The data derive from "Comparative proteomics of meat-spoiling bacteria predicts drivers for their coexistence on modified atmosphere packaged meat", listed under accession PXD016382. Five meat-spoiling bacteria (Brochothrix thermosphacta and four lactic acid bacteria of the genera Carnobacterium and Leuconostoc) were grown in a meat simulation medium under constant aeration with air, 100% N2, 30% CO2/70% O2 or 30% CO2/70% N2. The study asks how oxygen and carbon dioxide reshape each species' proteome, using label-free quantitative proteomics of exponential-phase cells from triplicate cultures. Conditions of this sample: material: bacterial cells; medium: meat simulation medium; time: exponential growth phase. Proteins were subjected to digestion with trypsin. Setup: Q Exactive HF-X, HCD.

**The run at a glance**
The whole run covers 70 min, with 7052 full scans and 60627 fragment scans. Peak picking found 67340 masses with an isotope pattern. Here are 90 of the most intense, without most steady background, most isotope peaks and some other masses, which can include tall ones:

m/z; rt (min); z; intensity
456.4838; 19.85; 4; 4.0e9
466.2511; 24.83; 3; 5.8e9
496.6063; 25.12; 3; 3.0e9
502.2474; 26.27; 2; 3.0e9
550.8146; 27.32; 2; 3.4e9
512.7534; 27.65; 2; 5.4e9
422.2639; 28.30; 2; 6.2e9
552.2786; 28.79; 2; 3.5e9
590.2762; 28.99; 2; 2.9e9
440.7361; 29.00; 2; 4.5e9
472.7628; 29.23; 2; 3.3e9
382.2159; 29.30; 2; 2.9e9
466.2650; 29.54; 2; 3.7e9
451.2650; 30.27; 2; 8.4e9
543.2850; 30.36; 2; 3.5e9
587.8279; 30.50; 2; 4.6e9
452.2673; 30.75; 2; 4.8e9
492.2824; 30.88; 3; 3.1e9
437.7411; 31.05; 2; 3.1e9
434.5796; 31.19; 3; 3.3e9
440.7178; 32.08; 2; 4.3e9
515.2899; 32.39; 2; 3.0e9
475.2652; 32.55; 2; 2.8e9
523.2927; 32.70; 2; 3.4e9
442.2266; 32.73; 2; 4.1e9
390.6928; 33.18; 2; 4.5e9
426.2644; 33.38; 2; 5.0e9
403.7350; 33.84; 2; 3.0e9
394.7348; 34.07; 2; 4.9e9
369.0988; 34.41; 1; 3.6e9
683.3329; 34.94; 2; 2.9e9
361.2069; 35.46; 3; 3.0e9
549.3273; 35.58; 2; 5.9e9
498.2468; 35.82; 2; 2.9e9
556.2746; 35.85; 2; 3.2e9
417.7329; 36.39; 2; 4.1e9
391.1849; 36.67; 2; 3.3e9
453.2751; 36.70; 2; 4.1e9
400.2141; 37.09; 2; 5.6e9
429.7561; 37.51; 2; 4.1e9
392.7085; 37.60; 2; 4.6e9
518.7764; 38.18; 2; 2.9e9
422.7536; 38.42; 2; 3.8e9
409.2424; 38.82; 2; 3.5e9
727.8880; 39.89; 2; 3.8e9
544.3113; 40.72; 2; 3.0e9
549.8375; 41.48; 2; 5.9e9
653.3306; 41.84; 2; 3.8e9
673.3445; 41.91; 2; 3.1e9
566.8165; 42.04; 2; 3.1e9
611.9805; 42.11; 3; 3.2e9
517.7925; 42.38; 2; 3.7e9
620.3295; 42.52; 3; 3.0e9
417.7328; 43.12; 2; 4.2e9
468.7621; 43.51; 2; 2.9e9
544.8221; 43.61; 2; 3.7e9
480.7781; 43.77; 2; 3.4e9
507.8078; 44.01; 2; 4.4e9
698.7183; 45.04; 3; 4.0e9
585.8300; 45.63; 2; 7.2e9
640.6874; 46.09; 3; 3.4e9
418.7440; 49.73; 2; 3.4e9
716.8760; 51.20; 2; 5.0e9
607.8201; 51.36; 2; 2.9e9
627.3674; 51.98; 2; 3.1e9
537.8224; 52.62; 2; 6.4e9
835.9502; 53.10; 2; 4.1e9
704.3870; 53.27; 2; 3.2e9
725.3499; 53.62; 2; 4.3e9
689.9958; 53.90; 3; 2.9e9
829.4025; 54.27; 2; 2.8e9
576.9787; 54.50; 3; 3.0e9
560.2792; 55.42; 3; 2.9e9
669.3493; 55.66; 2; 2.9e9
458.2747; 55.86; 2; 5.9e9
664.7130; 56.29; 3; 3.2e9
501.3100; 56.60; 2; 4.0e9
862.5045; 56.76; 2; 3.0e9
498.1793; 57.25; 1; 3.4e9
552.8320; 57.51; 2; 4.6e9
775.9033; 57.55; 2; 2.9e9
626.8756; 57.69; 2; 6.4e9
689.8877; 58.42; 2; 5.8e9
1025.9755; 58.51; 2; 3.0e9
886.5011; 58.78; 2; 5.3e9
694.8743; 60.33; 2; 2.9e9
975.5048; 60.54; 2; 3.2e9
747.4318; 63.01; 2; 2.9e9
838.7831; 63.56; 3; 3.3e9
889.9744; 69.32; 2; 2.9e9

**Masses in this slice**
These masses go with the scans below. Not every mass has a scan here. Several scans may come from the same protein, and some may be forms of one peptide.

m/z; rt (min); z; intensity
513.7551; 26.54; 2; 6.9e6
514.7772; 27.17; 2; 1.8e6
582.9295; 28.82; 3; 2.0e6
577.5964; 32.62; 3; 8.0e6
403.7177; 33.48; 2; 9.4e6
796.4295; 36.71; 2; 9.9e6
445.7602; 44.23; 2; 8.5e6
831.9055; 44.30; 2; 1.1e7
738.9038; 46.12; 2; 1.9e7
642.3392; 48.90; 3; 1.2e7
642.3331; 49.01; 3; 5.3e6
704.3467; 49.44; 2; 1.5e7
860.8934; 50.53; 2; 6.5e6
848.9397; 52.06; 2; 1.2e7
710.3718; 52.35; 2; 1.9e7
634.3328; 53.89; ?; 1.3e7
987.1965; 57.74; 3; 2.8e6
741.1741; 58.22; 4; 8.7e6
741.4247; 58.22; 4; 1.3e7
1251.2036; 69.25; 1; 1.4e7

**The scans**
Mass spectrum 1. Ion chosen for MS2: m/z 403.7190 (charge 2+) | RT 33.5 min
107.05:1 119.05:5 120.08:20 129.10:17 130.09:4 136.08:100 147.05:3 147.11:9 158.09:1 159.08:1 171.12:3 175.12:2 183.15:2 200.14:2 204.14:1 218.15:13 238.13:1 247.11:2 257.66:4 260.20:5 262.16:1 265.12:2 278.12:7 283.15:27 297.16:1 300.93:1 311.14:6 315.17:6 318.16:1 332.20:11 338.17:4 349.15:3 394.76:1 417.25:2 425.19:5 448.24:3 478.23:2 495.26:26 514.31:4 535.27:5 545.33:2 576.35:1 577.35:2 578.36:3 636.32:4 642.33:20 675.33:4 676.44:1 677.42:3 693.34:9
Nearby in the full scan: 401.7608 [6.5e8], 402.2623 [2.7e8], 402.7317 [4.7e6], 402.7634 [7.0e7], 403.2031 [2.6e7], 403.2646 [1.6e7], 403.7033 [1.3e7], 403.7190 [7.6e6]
Assignment: LGTSWSR
ID confidence: 0.90
Protein: Penicillin-binding protein 2 (KII88_02295, A0AB35FXR7)
Interpreted peaks: 693.34 y6 | 535.27 y4 | 338.17 y6-H2O++ | 636.32 y5 | 675.33 y6-H2O | 448.24 y3 | 171.12 b2 | 175.12 y1 | 158.09 y1-NH3 | 262.16 y2

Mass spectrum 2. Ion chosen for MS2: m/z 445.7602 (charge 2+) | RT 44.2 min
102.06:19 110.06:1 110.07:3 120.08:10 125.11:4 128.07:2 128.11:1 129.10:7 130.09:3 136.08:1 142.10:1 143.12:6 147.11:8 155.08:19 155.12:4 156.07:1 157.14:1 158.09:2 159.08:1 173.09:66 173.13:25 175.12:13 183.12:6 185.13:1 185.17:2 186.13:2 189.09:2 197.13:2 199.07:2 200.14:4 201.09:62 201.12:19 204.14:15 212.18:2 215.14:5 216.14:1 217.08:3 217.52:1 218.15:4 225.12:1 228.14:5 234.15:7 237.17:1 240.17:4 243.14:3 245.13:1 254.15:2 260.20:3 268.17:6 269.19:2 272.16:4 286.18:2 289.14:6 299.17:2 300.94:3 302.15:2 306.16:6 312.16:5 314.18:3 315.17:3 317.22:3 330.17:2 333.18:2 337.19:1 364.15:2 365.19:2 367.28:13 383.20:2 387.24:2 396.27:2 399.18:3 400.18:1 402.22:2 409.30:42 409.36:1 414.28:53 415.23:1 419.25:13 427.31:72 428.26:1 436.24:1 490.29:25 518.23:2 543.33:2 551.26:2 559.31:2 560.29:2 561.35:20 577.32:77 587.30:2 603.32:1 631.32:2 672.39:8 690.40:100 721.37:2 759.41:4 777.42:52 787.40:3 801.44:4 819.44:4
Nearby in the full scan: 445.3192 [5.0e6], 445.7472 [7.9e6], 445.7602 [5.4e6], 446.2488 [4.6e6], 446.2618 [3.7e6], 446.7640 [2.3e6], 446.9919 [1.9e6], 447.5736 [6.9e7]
Assignment: LSEFPGIK
ID confidence: 0.99
Protein: Penicillin-binding protein 2 (KII88_02295, A0AB35FXR7)
Interpreted peaks: 414.28 y4 | 777.42 y7 | 173.13 a2 | 561.35 y5 | 102.06 imm(E) | 201.12 b2 | 120.08 imm(F) | 672.39 y6-H2O | 147.11 y1 | 129.10 y1-H2O | 268.17 PGI internal | 183.12 b2-H2O | 312.16 b3-H2O | 759.41 y7-H2O | 260.20 y2 | 130.09 y1-NH3 | 317.22 y3 | 631.32 b6 | 364.15 SEF internal | 396.27 y4-H2O | 302.15 FPG internal | 330.17 b3 | 603.32 a6
Likely interfering peptide: AELSALMR, 2+, precursor 445.75. Ions: 175.12 y1 | 201.09 b2 | 306.16 y2 | 314.18 b3 | 419.25 y3 | 490.29 y4 | 577.32 y5 | 690.40 y6

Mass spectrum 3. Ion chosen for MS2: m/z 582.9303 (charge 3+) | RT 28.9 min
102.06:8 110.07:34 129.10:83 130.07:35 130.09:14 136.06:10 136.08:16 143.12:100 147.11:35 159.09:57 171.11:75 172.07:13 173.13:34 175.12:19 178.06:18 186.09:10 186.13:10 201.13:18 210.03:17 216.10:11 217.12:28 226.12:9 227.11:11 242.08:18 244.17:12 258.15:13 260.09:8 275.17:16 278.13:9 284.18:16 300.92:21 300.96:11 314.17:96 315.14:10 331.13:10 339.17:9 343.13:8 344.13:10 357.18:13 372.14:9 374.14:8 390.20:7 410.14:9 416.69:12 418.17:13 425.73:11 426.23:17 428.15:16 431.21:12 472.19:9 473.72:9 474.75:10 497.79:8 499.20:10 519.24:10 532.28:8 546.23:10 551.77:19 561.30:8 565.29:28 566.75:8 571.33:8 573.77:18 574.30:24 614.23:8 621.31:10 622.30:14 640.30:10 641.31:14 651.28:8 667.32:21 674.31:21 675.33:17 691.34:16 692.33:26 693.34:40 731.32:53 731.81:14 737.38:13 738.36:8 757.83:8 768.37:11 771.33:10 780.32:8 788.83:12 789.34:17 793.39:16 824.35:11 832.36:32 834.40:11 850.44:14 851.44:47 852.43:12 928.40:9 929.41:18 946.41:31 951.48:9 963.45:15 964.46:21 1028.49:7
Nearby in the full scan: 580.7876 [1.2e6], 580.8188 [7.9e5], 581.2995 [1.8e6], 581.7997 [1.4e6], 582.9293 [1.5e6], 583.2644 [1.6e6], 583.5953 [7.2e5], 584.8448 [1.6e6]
Assignment: VANGSDAWNTGGADM[Oxidation]HK
ID confidence: 0.99
Protein: Penicillin-binding protein 2 (KII88_02295, A0AB35FXR7)
Interpreted peaks: 143.12 a2 | 129.10 y1-H2O | 171.11 b2 | 159.09 imm(W) | 731.32 y7 | 147.11 y1 | 110.07 imm(H) | 832.36 y8 | 946.41 y9 | 674.31 y6 | 667.32 y7-CH4SO | 284.18 y2 | 130.09 y1-NH3 | 731.81 y14++ | 431.21 y3 | 788.83 y15++ | 416.69 y8++ | 216.10 TGG internal | 768.37 y8-CH4SO | 824.35 y16++ | 331.13 GSDA internal | 546.23 y4 | 186.09 GGA internal | 928.40 y9-H2O | 374.14 NGSD internal | 651.28 y12-NH3++ | 780.32 y15-NH3++ | 566.75 y10++

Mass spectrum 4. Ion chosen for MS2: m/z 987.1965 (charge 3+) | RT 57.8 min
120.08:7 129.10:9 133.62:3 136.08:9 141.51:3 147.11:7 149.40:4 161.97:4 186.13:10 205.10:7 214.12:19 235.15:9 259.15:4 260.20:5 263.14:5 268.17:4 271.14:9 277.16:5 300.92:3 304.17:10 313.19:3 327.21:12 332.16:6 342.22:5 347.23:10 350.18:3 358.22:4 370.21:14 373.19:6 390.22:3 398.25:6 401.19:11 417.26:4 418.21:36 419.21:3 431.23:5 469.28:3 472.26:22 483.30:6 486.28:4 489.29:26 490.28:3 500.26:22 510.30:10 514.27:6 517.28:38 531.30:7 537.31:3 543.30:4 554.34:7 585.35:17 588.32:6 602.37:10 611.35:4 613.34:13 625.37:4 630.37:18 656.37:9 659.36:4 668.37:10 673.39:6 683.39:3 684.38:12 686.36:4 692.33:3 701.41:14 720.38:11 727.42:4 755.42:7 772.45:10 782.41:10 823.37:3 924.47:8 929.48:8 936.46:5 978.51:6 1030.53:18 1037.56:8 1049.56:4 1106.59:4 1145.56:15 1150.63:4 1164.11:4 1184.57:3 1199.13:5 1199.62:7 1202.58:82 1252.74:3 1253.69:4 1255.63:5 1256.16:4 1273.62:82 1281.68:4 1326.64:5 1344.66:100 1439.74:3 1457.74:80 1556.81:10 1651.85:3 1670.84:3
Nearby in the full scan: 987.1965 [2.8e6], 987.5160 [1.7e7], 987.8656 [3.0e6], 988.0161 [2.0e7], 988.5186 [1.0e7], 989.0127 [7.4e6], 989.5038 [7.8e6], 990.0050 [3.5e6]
Assignment: YVSVIAN[Deamidated]GGYLVAPHIVGALTQGQSNSDK
ID confidence: 0.30
Protein: Penicillin-binding protein 2 (KII88_02295, A0AB35FXR7), if the peptide is right
Interpreted peaks: 235.15 a2 | 129.10 y1-H2O | 136.08 imm(Y) | 1199.62 y24++ | 147.11 y1 | 332.16 b3-H2O | 263.14 b2 | 431.23 b4-H2O | 1164.11 y23++ | 1049.56 y20++ | 1106.59 y22++ | 1256.16 y25++ | 350.18 b3 | 1651.85 y16

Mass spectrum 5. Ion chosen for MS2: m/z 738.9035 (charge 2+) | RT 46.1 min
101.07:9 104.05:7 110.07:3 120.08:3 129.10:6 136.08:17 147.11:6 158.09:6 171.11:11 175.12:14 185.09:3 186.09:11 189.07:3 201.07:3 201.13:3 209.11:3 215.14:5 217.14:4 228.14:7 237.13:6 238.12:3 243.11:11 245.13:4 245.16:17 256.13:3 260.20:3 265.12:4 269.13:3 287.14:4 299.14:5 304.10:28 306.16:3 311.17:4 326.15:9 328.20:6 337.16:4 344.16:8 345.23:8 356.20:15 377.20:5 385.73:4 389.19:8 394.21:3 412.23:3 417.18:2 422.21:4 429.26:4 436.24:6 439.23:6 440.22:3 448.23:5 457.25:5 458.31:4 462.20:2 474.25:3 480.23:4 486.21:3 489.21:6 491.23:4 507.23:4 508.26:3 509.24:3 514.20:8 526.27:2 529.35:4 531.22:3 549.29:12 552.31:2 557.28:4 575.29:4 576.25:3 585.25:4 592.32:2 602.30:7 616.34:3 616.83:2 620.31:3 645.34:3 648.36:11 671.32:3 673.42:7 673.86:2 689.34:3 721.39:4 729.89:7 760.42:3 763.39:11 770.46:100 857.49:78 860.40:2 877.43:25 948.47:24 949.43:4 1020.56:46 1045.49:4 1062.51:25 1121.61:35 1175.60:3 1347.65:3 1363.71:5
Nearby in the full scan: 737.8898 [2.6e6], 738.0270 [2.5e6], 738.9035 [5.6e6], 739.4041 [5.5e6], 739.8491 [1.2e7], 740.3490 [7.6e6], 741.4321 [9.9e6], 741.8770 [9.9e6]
Assignment: IGGQTYSPGSALGLR
ID confidence: 0.99
Protein: Penicillin-binding protein 2 (KII88_02295, A0AB35FXR7)
Interpreted peaks: 770.46 y8 | 857.49 y9 | 1020.56 y10 | 1121.61 y11 | 136.08 imm(Y) | 356.20 b4 | 175.12 y1 | 243.11 GGQ internal | 186.09 GQ internal | 171.11 b2 | 101.07 imm(Q) | 345.23 y3 | 344.16 GGQT internal | 228.14 b3 | 602.30 b6-H2O | 439.23 b5-H2O | 328.20 y3-NH3 | 158.09 y1-NH3 | 237.13 TY-CO internal | 457.25 b5 | 1363.71 y14 | 265.12 TY internal | 529.35 y5 | 287.14 GQT internal | 429.26 y9++ | 458.31 y4 | 385.73 y8++ | 689.34 b7-H2O | 620.31 b6 | 645.34 y13-NH3++ | 269.13 GQT-H2O internal | 616.34 y12-H2O++ | 440.22 b5-NH3 | 185.09 SP internal | 552.31 y11-H2O++ | 616.83 y12-NH3++
Likely interfering peptide: MGDLNANDVTAAMR, 2+, precursor 739.85. Ions: 189.07 b2 | 304.10 b3 | 306.16 y2 | 377.20 y3 | 549.29 y5 | 648.36 y6 | 763.39 y7 | 877.43 y8 | 948.47 y9 | 1062.51 y10 | 1175.60 y11 | 1347.65 y13

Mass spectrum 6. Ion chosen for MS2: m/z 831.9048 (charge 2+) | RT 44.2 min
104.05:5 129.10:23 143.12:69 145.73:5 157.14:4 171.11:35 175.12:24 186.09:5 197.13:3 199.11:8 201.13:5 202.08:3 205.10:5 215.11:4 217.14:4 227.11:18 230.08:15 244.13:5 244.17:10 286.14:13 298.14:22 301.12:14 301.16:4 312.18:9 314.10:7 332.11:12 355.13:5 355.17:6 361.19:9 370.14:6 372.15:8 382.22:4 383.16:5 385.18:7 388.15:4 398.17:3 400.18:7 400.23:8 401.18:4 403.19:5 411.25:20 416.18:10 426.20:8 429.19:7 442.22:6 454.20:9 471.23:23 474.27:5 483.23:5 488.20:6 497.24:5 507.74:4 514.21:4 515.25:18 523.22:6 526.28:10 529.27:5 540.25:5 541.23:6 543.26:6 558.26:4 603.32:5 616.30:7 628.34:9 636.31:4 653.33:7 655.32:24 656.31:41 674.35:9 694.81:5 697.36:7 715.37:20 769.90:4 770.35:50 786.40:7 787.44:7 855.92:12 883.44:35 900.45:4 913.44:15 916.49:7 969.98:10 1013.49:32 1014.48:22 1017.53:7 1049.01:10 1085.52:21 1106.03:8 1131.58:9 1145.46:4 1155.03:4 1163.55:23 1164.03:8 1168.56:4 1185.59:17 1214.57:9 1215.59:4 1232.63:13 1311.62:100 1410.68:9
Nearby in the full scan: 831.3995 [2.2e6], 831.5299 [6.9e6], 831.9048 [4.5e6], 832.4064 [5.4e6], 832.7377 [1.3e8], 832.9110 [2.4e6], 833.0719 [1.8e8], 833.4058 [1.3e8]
Assignment: ESDVTNTELAEIGER
ID confidence: 0.90
Protein: Penicillin-binding protein 2 (KII88_02295, A0AB35FXR7)
Interpreted peaks: 175.12 y1 | 1232.63 y11 | 332.11 b3 | 1131.58 y10 | 361.19 y3 | 674.35 y6 | 787.44 y7 | 916.49 y8 | 1017.53 y9 | 314.10 b3-H2O | 474.27 y4 | 603.32 y5 | 1215.59 y11-NH3
Likely interfering peptide: AVDNASIDGDKVPEAMIDEDVHR, 3+, precursor 832.74. Ions: 171.11 b2 | 286.14 b3 | 400.18 b4 | 411.25 y3 | 471.23 b5 | 526.28 y4 | 558.26 b6 | 655.32 y5 | 770.35 y6 | 883.44 y7 | 1014.48 y8 | 1085.52 y9 | 1185.59 b12 | 1214.57 y10 | 1311.62 y11 | 1410.68 y12

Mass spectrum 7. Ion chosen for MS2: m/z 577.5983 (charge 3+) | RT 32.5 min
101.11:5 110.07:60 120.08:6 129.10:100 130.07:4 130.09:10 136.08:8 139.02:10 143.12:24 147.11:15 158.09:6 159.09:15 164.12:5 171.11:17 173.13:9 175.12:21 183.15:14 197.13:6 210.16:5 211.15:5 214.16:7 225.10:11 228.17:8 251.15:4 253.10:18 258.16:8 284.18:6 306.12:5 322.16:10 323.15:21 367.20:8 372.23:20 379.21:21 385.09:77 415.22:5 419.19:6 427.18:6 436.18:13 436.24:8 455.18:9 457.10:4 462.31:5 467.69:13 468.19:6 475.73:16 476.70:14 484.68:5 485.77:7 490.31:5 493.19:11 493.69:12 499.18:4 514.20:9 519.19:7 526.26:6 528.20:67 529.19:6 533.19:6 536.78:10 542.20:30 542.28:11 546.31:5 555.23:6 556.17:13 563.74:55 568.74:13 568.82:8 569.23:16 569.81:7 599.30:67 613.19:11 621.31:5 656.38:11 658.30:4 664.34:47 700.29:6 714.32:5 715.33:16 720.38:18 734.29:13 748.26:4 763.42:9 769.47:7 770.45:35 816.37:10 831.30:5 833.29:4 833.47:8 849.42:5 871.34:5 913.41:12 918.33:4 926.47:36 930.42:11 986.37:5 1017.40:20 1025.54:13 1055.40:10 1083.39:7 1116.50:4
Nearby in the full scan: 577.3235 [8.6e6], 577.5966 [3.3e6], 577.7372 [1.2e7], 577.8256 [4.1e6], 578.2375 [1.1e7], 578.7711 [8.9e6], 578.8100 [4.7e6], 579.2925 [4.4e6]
Compared with scan 3, this peptide measures about 16.00 Da lighter. Shared peaks include that scan's b2, y1 and y2. Shifted by that mass: scan 3's y3 to 415.22, y6 to 658.30, y7 to 715.33, y8 to 816.37, y9 to 930.42.
Assignment: VANGSDAWNTGGADMHK
ID confidence: 0.90
Protein: Penicillin-binding protein 2 (KII88_02295, A0AB35FXR7)
Interpreted peaks: 129.10 y1-H2O | 110.07 imm(H) | 143.12 a2 | 171.11 b2 | 715.33 y7 | 159.09 imm(W) | 147.11 y1 | 930.42 y9 | 816.37 y8 | 130.09 y1-NH3 | 284.18 y2 | 415.22 y3 | 101.11 imm(K) | 658.30 y6 | 1116.50 y10

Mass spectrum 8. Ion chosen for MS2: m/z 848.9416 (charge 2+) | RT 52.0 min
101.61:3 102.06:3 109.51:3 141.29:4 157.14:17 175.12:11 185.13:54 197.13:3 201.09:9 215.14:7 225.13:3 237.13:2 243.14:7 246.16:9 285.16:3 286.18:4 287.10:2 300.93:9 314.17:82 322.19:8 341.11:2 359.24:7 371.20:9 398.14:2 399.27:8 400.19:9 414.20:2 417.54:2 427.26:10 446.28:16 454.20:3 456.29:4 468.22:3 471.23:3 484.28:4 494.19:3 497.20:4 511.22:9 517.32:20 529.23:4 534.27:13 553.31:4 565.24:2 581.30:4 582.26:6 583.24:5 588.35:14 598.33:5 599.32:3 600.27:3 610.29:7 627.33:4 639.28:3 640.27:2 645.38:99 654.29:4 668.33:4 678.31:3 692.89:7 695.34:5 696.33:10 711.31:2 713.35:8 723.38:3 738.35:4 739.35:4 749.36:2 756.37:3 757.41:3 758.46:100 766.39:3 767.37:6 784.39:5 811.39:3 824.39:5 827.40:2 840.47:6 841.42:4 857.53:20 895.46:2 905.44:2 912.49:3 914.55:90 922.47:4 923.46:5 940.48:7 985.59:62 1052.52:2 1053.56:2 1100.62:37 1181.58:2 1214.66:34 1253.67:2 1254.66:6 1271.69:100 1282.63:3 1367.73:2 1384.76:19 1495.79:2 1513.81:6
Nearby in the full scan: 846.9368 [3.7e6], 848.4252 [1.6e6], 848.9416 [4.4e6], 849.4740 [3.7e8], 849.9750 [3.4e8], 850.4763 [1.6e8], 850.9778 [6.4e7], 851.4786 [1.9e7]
Assignment: unknown

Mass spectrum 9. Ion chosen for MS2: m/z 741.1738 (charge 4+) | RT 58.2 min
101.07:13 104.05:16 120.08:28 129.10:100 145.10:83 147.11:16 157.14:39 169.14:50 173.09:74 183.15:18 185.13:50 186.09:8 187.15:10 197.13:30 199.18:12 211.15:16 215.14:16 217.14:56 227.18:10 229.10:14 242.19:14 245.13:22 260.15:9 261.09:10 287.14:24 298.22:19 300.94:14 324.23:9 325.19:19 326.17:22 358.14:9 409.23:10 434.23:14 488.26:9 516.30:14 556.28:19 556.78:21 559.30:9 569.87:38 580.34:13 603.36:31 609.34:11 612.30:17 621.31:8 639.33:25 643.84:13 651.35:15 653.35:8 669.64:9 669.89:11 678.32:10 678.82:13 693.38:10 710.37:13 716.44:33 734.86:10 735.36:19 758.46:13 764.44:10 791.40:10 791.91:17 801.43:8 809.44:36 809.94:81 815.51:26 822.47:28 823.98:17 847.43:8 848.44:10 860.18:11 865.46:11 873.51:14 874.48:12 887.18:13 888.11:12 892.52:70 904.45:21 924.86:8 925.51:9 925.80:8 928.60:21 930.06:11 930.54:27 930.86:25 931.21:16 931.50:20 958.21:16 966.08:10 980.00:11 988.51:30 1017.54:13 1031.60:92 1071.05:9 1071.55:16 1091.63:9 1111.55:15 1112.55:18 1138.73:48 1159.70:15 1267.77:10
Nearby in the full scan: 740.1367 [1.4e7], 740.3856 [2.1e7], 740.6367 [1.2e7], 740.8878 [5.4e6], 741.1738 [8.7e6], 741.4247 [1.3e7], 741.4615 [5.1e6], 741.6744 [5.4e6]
Assignment: TANPLGNINHAIVMGSVIKPAVLATGFQK
ID confidence: 0.90
Protein: Penicillin-binding protein 2 (KII88_02295, A0AB35FXR7)
Interpreted peaks: 129.10 y1-H2O | 1031.60 y10 | 145.10 a2 | 173.09 b2 | 892.52 y26+++ | 120.08 imm(F) | 822.47 y24+++ | 930.54 y27+++ | 287.14 b3 | 325.19 NPL internal | 823.98 y16++ | 104.05 imm(M) | 147.11 y1 | 1159.70 y11 | 651.35 y6 | 516.30 y10++ | 873.51 y17++ | 101.07 imm(Q) | 758.46 y15++ | 669.89 y26++++ M+1 | 930.06 y18++ | 609.34 PLGNIN internal | 764.44 y7 | 669.64 y26++++
Likely interfering peptide: LMNNEPVQYILGHAPFYGR, 3+, precursor 740.38. Ions: 245.13 b2 | 639.33 y5 | 710.37 y6 | 847.43 y7 | 904.45 y8 | 1017.54 y9

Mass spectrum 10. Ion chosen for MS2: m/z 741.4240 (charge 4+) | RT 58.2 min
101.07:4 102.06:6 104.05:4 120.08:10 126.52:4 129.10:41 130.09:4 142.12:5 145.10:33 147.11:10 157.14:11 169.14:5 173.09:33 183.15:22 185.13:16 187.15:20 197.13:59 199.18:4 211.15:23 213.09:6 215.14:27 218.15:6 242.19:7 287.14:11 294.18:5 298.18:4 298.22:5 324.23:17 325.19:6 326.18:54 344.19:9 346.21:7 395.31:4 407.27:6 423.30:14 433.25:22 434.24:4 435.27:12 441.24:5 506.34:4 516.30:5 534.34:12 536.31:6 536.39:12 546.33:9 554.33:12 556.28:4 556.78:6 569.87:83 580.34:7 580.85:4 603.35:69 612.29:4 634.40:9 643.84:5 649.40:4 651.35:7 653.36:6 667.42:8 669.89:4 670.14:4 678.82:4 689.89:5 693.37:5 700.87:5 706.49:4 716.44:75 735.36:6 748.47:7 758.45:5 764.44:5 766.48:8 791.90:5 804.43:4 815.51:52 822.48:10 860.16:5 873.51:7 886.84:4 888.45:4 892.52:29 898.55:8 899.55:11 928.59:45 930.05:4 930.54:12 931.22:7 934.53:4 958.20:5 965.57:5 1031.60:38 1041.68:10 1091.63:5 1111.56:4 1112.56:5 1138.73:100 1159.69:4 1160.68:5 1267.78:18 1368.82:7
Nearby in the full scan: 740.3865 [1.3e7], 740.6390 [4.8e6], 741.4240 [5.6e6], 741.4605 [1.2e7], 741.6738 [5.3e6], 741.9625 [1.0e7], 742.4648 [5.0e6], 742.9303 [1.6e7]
Assignment: TANPLGNINHAIVMGSVIKPAVLATGFQK picked at isotope +1
ID confidence: 0.75
Alternatives: TADPLGNINHAIVMGSVIKPAVLATGFQK 0.15
Another sequence also explains some of the peaks.
Protein: Penicillin-binding protein 2 (KII88_02295, A0AB35FXR7), if the peptide is right
Interpreted peaks, taking the likeliest candidate: 326.18 y6++ | 129.10 y1-H2O | 1031.60 y10 | 145.10 a2 | 173.09 b2 | 892.52 y26+++ | 930.54 y27+++ | 287.14 b3 | 822.48 y24+++ | 147.11 y1 | 120.08 imm(F) | 580.34 y11++ | 651.35 y6 | 873.51 y17++ | 325.19 NPL internal | 758.45 y15++ | 764.44 y7 | 516.30 y10++ | 1160.68 y11 M+1 | 965.57 y19++ | 860.16 y25+++ | 101.07 imm(Q) | 104.05 imm(M) | 1159.69 y11 | 934.53 y9 | 930.05 y18++ | 130.09 y1-NH3
Likely interfering peptide: ITEPILVLGISQAK, 2+, precursor 741.46. Ions: 215.14 b2 | 218.15 y2 | 344.19 b3 | 346.21 y3 | 433.25 y4 | 441.24 b4 | 546.33 y5 | 554.33 b5 | 603.35 y6 | 716.44 y7 | 766.48 b7 | 815.51 y8 | 928.59 y9 | 1041.68 y10 | 1138.73 y11 | 1267.78 y12 | 1368.82 y13

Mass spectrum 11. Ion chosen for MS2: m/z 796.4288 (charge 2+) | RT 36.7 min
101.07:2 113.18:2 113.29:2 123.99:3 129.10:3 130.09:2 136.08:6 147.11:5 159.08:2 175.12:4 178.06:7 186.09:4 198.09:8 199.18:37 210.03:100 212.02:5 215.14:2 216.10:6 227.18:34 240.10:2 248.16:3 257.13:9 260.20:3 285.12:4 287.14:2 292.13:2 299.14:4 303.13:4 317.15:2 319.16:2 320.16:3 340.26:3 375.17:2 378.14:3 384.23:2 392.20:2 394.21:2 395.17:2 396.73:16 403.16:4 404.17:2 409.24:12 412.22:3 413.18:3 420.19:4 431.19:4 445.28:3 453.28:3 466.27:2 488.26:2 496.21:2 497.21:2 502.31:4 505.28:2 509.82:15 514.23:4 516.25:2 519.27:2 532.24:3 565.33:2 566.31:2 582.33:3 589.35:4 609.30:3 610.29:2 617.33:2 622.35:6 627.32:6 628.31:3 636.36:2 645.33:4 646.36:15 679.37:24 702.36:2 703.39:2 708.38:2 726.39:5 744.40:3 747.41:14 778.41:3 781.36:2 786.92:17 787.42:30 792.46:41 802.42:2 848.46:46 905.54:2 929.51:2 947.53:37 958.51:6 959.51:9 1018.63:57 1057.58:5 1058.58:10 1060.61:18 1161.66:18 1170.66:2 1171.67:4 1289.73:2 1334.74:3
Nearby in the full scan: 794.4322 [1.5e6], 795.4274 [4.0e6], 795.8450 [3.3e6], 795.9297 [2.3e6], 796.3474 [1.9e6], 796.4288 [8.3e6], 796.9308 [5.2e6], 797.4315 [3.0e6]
Assignment: GSASQTLVTTGSGGQIK
ID confidence: 0.99
Protein: Penicillin-binding protein 2 (KII88_02295, A0AB35FXR7)
Interpreted peaks: 848.46 y9 | 947.53 y10 | 787.42 precursor-H2O++ | 1060.61 y11 | 1161.66 y12 | 646.36 y7 | 747.41 y8 | 198.09 b3-H2O | 627.32 b7-H2O | 216.10 b3 | 147.11 y1 | 726.39 b8-H2O | 514.23 b6-H2O | 502.31 y5 | 303.13 b4 | 299.14 SQT-H2O internal | 285.12 b4-H2O | 645.33 b7 | 431.19 b5 | 129.10 y1-H2O | 413.18 b5-H2O | 532.24 b6 | 260.20 y2 | 445.28 y4 | 744.40 b8 | 1289.73 y13 | 101.07 imm(Q) | 636.36 y13-H2O++ | 929.51 y10-H2O | 130.09 y1-NH3 | 317.15 SQT internal | 287.14 ASQ internal | 617.33 a7
Likely interfering peptide: QGAYIVGVRPGDETK, 2+, precursor 795.43. Ions: 186.09 b2 | 248.16 y2 | 257.13 b3 | 420.19 b4 | 802.42 y7 | 958.51 y9 | 1057.58 y10 | 1170.66 y11

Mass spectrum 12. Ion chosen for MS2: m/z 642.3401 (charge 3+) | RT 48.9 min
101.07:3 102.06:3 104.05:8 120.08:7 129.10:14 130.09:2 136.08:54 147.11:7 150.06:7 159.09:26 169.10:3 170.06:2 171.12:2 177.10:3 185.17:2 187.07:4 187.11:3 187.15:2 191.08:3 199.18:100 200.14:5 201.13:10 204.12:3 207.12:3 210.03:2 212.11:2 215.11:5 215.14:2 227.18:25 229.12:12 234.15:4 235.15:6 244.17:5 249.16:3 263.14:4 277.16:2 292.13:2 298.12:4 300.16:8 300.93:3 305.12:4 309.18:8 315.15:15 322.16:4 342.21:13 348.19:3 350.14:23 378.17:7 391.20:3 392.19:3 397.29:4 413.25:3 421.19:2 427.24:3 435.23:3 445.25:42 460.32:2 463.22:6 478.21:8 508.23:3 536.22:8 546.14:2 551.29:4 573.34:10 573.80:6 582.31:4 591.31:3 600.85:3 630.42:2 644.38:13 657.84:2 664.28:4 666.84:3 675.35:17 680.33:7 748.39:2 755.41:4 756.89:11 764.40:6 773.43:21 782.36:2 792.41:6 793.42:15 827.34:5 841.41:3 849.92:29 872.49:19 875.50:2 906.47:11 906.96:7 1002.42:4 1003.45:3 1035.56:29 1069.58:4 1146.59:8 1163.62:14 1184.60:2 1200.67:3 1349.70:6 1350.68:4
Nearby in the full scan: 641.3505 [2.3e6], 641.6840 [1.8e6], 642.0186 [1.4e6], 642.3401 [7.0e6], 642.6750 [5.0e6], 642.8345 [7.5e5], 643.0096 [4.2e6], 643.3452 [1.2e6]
Assignment: IIDAYWQYVEAKPNSK
ID confidence: 0.99
Protein: Penicillin-binding protein 2 (KII88_02295, A0AB35FXR7)
Interpreted peaks: 199.18 a2 | 136.08 imm(Y) | 445.25 y4 | 1035.56 y9 | 849.92 y14++ | 159.09 imm(W) | 227.18 b2 | 350.14 DAY internal | 773.43 y7 | 872.49 y8 | 675.35 y11++ | 315.15 WQ internal | 129.10 y1-H2O | 1163.62 y10 | 342.21 b3 | 644.38 y6 | 229.12 ID internal | 756.89 y12++ | 201.13 ID-CO internal | 573.34 y5 | 536.22 DAYW internal | 300.16 IDA internal | 478.21 YWQ internal | 1146.59 y10-NH3 | 147.11 y1 | 235.15 YV-CO internal | 792.41 y13++ | 1349.70 y11 | 573.80 y10-NH3++ | 200.14 AK internal | 263.14 YV internal | 582.31 y10++ | 187.07 DA internal | 234.15 y2 | 755.41 y7-H2O | 666.84 y11-NH3++ | 413.25 b4 | 101.07 imm(Q) | 102.06 imm(E) | 841.41 y14-NH3++ | 391.20 QYV internal | 392.19 YVE internal | 427.24 y4-H2O | 348.19 y3 | 130.09 y1-NH3 | 212.11 PN internal | 292.13 QY internal | 421.19 AYW internal

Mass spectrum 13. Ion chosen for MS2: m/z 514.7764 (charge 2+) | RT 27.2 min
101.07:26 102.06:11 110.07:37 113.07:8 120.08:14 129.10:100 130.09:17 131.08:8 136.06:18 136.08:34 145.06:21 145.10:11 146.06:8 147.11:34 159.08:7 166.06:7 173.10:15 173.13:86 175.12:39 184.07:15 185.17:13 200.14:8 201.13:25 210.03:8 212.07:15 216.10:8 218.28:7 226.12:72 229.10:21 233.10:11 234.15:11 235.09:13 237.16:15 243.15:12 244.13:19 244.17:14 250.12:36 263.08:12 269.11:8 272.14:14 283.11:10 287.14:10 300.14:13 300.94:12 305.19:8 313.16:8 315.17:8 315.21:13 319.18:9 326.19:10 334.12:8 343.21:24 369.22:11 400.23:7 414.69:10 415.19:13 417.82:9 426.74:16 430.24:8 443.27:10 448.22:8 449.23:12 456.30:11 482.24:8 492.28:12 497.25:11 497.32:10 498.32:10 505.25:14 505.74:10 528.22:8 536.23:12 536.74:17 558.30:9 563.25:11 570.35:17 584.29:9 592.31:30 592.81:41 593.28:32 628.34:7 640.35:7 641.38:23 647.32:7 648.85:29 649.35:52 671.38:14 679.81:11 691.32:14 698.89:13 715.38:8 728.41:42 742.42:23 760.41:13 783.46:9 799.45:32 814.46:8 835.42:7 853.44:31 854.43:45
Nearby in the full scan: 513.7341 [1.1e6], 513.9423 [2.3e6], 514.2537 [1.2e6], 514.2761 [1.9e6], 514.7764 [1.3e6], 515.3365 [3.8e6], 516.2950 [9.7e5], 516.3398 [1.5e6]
Assignment: NNASANLPAR picked at isotope +1
ID confidence: 0.99
Protein: Penicillin-binding protein 2 (KII88_02295, A0AB35FXR7)
Interpreted peaks: 728.41 y7 | 175.12 y1 | 799.45 y8 | 853.44 b9 | 343.21 y3 | 641.38 y6 | 229.10 b2 | 570.35 y5 | 212.07 b2-NH3 | 272.14 a3 | 300.14 b3 | 456.30 y4 | 326.19 y3-NH3 | 283.11 b3-NH3 | 400.23 y8++ | 835.42 b9-H2O

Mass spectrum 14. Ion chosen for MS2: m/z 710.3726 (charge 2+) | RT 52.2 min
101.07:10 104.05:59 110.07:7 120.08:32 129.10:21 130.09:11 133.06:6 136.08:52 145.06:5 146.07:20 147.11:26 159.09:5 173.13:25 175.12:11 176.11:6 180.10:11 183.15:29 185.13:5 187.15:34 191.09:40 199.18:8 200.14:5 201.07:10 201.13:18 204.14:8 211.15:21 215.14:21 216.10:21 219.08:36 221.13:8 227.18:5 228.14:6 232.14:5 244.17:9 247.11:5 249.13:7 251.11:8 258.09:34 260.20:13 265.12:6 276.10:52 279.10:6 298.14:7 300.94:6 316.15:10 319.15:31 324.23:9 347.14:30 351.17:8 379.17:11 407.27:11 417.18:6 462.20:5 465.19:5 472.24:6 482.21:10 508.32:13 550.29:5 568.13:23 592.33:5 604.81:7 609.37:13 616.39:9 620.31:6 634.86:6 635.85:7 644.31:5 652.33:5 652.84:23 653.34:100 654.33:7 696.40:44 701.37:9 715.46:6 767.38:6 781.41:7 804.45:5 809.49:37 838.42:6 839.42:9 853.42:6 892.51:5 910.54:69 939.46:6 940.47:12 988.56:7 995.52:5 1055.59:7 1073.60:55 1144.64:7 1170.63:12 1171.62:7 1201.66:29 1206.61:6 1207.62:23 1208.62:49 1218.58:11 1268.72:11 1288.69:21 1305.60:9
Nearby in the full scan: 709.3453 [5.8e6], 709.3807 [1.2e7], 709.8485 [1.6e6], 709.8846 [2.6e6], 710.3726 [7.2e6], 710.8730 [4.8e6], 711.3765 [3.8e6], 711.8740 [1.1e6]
Assignment: MSGAYTLSTTFIK
ID confidence: 0.99
Protein: Penicillin-binding protein 2 (KII88_02295, A0AB35FXR7)
Interpreted peaks: 910.54 y8 | 104.05 imm(M) | 1073.60 y9 | 276.10 b3 | 136.08 imm(Y) | 696.40 y6 | 191.09 a2 | 809.49 y7 | 219.08 b2 | 187.15 TL-CO internal | 258.09 b3-H2O | 120.08 imm(F) | 319.15 a4 | 347.14 b4 | 1201.66 y11 | 147.11 y1 | 173.13 LS-CO internal | 215.14 TL internal | 129.10 y1-H2O | 216.10 SGA internal | 1288.69 y12 | 201.13 LS internal | 609.37 y5 | 260.20 y2 | 508.32 y4 | 379.17 SGAY internal | 130.09 y1-NH3 | 407.27 y3 | 201.07 b2-H2O | 221.13 TF-CO internal | 635.85 y12-H2O++ | 1055.59 y9-H2O | 1144.64 y10 | 249.13 TF internal | 265.12 YT internal | 247.11 YT-H2O internal | 145.06 SG internal | 592.33 y11-H2O++

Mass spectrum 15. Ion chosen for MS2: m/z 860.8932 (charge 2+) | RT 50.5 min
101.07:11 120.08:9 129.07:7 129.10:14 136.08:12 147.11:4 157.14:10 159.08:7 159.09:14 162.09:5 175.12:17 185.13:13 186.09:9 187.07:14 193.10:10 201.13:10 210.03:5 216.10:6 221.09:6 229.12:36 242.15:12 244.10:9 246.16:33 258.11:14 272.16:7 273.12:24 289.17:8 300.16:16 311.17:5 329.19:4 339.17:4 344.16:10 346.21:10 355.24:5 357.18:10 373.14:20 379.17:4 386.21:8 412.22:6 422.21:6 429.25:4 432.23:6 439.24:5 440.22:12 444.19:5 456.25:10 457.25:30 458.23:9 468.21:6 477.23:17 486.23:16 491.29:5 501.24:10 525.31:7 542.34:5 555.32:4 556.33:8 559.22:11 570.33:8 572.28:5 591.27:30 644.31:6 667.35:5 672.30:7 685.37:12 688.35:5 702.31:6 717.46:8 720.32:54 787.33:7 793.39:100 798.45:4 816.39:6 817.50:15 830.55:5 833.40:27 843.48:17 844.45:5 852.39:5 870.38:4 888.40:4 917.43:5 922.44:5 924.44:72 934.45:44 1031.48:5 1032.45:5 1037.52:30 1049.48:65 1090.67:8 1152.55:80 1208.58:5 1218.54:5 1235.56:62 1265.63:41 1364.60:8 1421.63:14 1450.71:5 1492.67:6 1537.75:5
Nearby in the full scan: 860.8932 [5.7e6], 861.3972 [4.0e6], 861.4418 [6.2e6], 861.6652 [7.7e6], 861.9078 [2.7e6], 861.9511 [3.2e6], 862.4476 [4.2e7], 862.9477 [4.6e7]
Assignment: LDAGEWDTIENGMNR
ID confidence: 0.99
Protein: Penicillin-binding protein 2 (KII88_02295, A0AB35FXR7)
Interpreted peaks: 1049.48 y9 | 1235.56 y10 | 720.32 y6 | 934.45 y8 | 229.12 b2 | 591.27 y5 | 833.40 y7 | 373.14 DAGE internal | 477.23 y4 | 175.12 y1 | 300.16 b3 | 486.23 b5 | 1421.63 y12 | 258.11 AGE internal | 159.09 imm(W) | 357.18 b4 | 201.13 a2 | 244.10 DAG internal | 458.23 a5 | 1364.60 y11 | 289.17 y2 | 672.30 b6 | 272.16 a3 | 787.33 b7 | 702.31 y6-H2O | 644.31 a6 | 468.21 b5-H2O | 1492.67 y13 | 1218.54 y10-NH3 | 917.43 y8-NH3 | 1032.45 y9-NH3 | 444.19 AGEW internal | 1031.48 y9-H2O | 870.38 b8-H2O | 339.17 b4-H2O
Likely interfering peptide: LASGQIDIMPTYADAR, 2+, precursor 861.44. Ions: 185.13 b2 | 246.16 y2 | 329.19 b4 | 457.25 b5 | 570.33 b6 | 793.39 y7 | 798.45 b8 | 924.44 y8 | 1037.52 y9 | 1152.55 y10 | 1265.63 y11 | 1450.71 y13 | 1537.75 y14

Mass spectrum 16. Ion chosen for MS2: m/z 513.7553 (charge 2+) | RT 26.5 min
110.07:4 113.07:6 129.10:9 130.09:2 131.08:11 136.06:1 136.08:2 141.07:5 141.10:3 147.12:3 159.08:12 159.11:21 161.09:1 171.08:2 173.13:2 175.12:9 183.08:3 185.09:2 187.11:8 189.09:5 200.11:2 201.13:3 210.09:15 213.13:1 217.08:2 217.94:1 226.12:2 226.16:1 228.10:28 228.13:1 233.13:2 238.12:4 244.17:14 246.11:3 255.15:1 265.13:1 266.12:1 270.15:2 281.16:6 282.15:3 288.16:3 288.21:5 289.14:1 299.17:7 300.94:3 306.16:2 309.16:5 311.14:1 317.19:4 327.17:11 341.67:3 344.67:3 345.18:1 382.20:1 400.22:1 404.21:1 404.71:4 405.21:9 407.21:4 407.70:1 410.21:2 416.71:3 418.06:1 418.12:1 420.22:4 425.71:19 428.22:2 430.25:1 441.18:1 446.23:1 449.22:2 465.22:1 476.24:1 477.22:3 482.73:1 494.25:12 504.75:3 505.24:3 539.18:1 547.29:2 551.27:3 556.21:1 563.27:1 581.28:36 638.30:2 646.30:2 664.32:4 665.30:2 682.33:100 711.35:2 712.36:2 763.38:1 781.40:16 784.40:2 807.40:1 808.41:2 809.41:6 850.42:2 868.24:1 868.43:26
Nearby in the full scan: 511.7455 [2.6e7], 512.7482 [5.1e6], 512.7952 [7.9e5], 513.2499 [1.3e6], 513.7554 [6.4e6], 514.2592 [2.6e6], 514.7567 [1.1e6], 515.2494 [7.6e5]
Assignment: GTSVTSSTMR
ID confidence: 0.99
Protein: Penicillin-binding protein 2 (KII88_02295, A0AB35FXR7)
Interpreted peaks: 682.33 y6 | 581.28 y5 | 228.10 b3-H2O | 868.43 y8 | 159.11 SV-CO internal | 425.71 y8-H2O++ | 781.40 y7 | 494.25 y4 | 159.08 b2 | 131.08 a2 | 327.17 b4-H2O | 175.12 y1 | 187.11 SV internal | 189.09 TS internal | 141.07 b2-H2O | 317.19 a4 | 664.32 y6-H2O | 407.21 y3 | 246.11 b3 | 504.75 precursor-H2O++ | 288.16 TSV internal | 201.13 VT internal | 477.22 y4-NH3 | 505.24 precursor-NH3++ | 341.67 y6++ | 171.08 TS-H2O internal | 306.16 y2 | 428.22 b5-H2O | 270.15 TSV-H2O internal | 665.30 y6-NH3 | 850.42 y8-H2O | 173.13 VT-CO internal | 345.18 b4 | 161.09 TS-CO internal | 476.24 y9-H2O++ | 446.23 b5 | 763.38 y7-H2O | 563.27 y5-H2O | 289.14 y2-NH3

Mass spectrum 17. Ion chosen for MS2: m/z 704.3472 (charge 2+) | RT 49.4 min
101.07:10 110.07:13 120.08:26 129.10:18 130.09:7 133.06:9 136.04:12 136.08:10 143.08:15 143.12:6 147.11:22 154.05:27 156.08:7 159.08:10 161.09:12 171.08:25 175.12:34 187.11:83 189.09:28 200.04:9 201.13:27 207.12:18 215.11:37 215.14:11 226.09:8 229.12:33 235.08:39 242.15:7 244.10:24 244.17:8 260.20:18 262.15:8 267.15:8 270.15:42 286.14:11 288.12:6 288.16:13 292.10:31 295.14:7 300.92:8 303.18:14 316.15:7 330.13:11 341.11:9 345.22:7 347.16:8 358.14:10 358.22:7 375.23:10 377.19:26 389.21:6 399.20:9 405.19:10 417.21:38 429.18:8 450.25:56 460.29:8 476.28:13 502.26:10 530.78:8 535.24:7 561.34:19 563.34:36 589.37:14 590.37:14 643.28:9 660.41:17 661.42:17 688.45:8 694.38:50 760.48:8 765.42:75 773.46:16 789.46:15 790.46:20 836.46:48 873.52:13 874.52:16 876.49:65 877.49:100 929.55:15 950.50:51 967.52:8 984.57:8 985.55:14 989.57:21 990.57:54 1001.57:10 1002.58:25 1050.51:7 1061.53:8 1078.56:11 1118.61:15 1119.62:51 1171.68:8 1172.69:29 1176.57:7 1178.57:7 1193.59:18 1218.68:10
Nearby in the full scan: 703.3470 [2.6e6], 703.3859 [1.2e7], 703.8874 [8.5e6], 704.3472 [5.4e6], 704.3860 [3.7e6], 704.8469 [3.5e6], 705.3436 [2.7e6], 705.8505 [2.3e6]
Assignment: DVDQNAAMIFQR
ID confidence: 0.99
Protein: Penicillin-binding protein 2 (KII88_02295, A0AB35FXR7)
Interpreted peaks: 187.11 a2 | 765.42 y6 | 450.25 y3 | 950.50 y8 | 694.38 y5 | 836.46 y7 | 215.11 b2 | 563.34 y4 | 175.12 y1 | 120.08 imm(F) | 1193.59 y10 | 303.18 y2 | 1078.56 y9 | 330.13 b3 | 358.14 DQN internal | 101.07 imm(Q) | 643.28 b6 | 1061.53 y9-NH3 | 429.18 DQNA internal | 1176.57 y10-NH3
Likely interfering peptide: TSVEISEVTTLAR, 2+, precursor 703.39. Ions: 189.09 b2 | 288.16 b3 | 417.21 b4 | 460.29 y4 | 561.34 y5 | 660.41 y6 | 789.46 y7 | 876.49 y8 | 989.57 y9 | 1118.61 y10

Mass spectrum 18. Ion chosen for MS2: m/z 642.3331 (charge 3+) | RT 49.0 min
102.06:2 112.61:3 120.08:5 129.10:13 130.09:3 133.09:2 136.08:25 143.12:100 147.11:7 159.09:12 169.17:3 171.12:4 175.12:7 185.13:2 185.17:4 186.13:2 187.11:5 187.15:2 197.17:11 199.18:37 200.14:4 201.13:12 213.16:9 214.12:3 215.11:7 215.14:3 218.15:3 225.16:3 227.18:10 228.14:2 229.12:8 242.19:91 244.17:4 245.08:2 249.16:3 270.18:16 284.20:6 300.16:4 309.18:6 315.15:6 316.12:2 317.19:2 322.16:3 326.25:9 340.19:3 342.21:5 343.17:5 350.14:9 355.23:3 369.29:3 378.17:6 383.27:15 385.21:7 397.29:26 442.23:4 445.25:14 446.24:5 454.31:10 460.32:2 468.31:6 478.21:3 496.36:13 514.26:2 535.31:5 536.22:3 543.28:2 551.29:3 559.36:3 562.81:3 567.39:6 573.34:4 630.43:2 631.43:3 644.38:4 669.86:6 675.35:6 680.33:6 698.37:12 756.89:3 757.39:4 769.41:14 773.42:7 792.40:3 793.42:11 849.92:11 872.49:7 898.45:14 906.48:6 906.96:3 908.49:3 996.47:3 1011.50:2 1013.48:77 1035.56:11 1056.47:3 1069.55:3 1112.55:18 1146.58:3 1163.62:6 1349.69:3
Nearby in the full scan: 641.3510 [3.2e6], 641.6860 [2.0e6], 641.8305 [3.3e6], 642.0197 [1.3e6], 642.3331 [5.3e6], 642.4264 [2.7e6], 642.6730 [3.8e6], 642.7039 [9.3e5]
The same precursor as scan 12 and at about the same time. The peaks in common include scan 12's y8, y9, y10, y11, y11++, y12++, y13++ and y14++.
Assignment: IIDAYWQYVEAKPNSK
ID confidence: 0.90
Protein: Penicillin-binding protein 2 (KII88_02295, A0AB35FXR7)
Interpreted peaks: 199.18 a2 | 136.08 imm(Y) | 445.25 y4 | 129.10 y1-H2O | 159.09 imm(W) | 1035.56 y9 | 849.92 y14++ | 227.18 b2 | 350.14 DAY internal | 773.42 y7 | 872.49 y8 | 147.11 y1 | 1163.62 y10 | 675.35 y11++ | 342.21 b3 | 644.38 y6 | 300.16 IDA internal | 573.34 y5 | 757.39 y12++ M+1 | 478.21 YWQ internal | 130.09 y1-NH3 | 536.22 DAYW internal | 214.12 y4-H2O++ | 756.89 y12++ | 1349.69 y11 | 792.40 y13++ | 102.06 imm(E)

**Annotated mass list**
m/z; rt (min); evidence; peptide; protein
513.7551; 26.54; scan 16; GTSVTSSTMR; Penicillin-binding protein 2 (A0AB35FXR7)
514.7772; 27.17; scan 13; NNASANLPAR picked at isotope +1; Penicillin-binding protein 2 (A0AB35FXR7)
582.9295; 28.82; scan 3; VANGSDAWNTGGADM[Oxidation]HK; Penicillin-binding protein 2 (A0AB35FXR7)
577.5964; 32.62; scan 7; VANGSDAWNTGGADMHK; Penicillin-binding protein 2 (A0AB35FXR7)
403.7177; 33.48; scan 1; LGTSWSR; Penicillin-binding protein 2 (A0AB35FXR7)
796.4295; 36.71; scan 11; GSASQTLVTTGSGGQIK; Penicillin-binding protein 2 (A0AB35FXR7)
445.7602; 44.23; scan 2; LSEFPGIK; Penicillin-binding protein 2 (A0AB35FXR7)
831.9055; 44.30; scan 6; ESDVTNTELAEIGER; Penicillin-binding protein 2 (A0AB35FXR7)
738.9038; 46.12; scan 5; IGGQTYSPGSALGLR; Penicillin-binding protein 2 (A0AB35FXR7)
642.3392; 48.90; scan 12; IIDAYWQYVEAKPNSK; Penicillin-binding protein 2 (A0AB35FXR7)
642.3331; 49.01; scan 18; IIDAYWQYVEAKPNSK; Penicillin-binding protein 2 (A0AB35FXR7)
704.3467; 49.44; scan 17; DVDQNAAMIFQR; Penicillin-binding protein 2 (A0AB35FXR7)
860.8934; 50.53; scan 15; LDAGEWDTIENGMNR; Penicillin-binding protein 2 (A0AB35FXR7)
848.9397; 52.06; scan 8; unknown; -
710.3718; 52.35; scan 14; MSGAYTLSTTFIK; Penicillin-binding protein 2 (A0AB35FXR7)
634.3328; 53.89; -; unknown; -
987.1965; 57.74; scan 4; YVSVIAN[Deamidated]GGYLVAPHIVGALTQGQSNSDK (only a guess); Penicillin-binding protein 2 (A0AB35FXR7), if the peptide is right
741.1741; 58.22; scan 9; TANPLGNINHAIVMGSVIKPAVLATGFQK; Penicillin-binding protein 2 (A0AB35FXR7)
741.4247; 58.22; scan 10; TANPLGNINHAIVMGSVIKPAVLATGFQK picked at isotope +1 (uncertain); Penicillin-binding protein 2 (A0AB35FXR7), if the peptide is right
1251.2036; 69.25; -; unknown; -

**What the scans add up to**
- Scans 1, 2, 3, 5, 6, 7, 9, 11, 12, 13, 14, 15, 16, 17 and 18: 13 peptides of Penicillin-binding protein 2 (KII88_02295, A0AB35FXR7). These scans cover residues 14-23, 96-105, 177-231, 287-303, 373-401, 458-472, 579-610 and 669-684 of its 684 residues. Scans 4 and 10 may belong here too.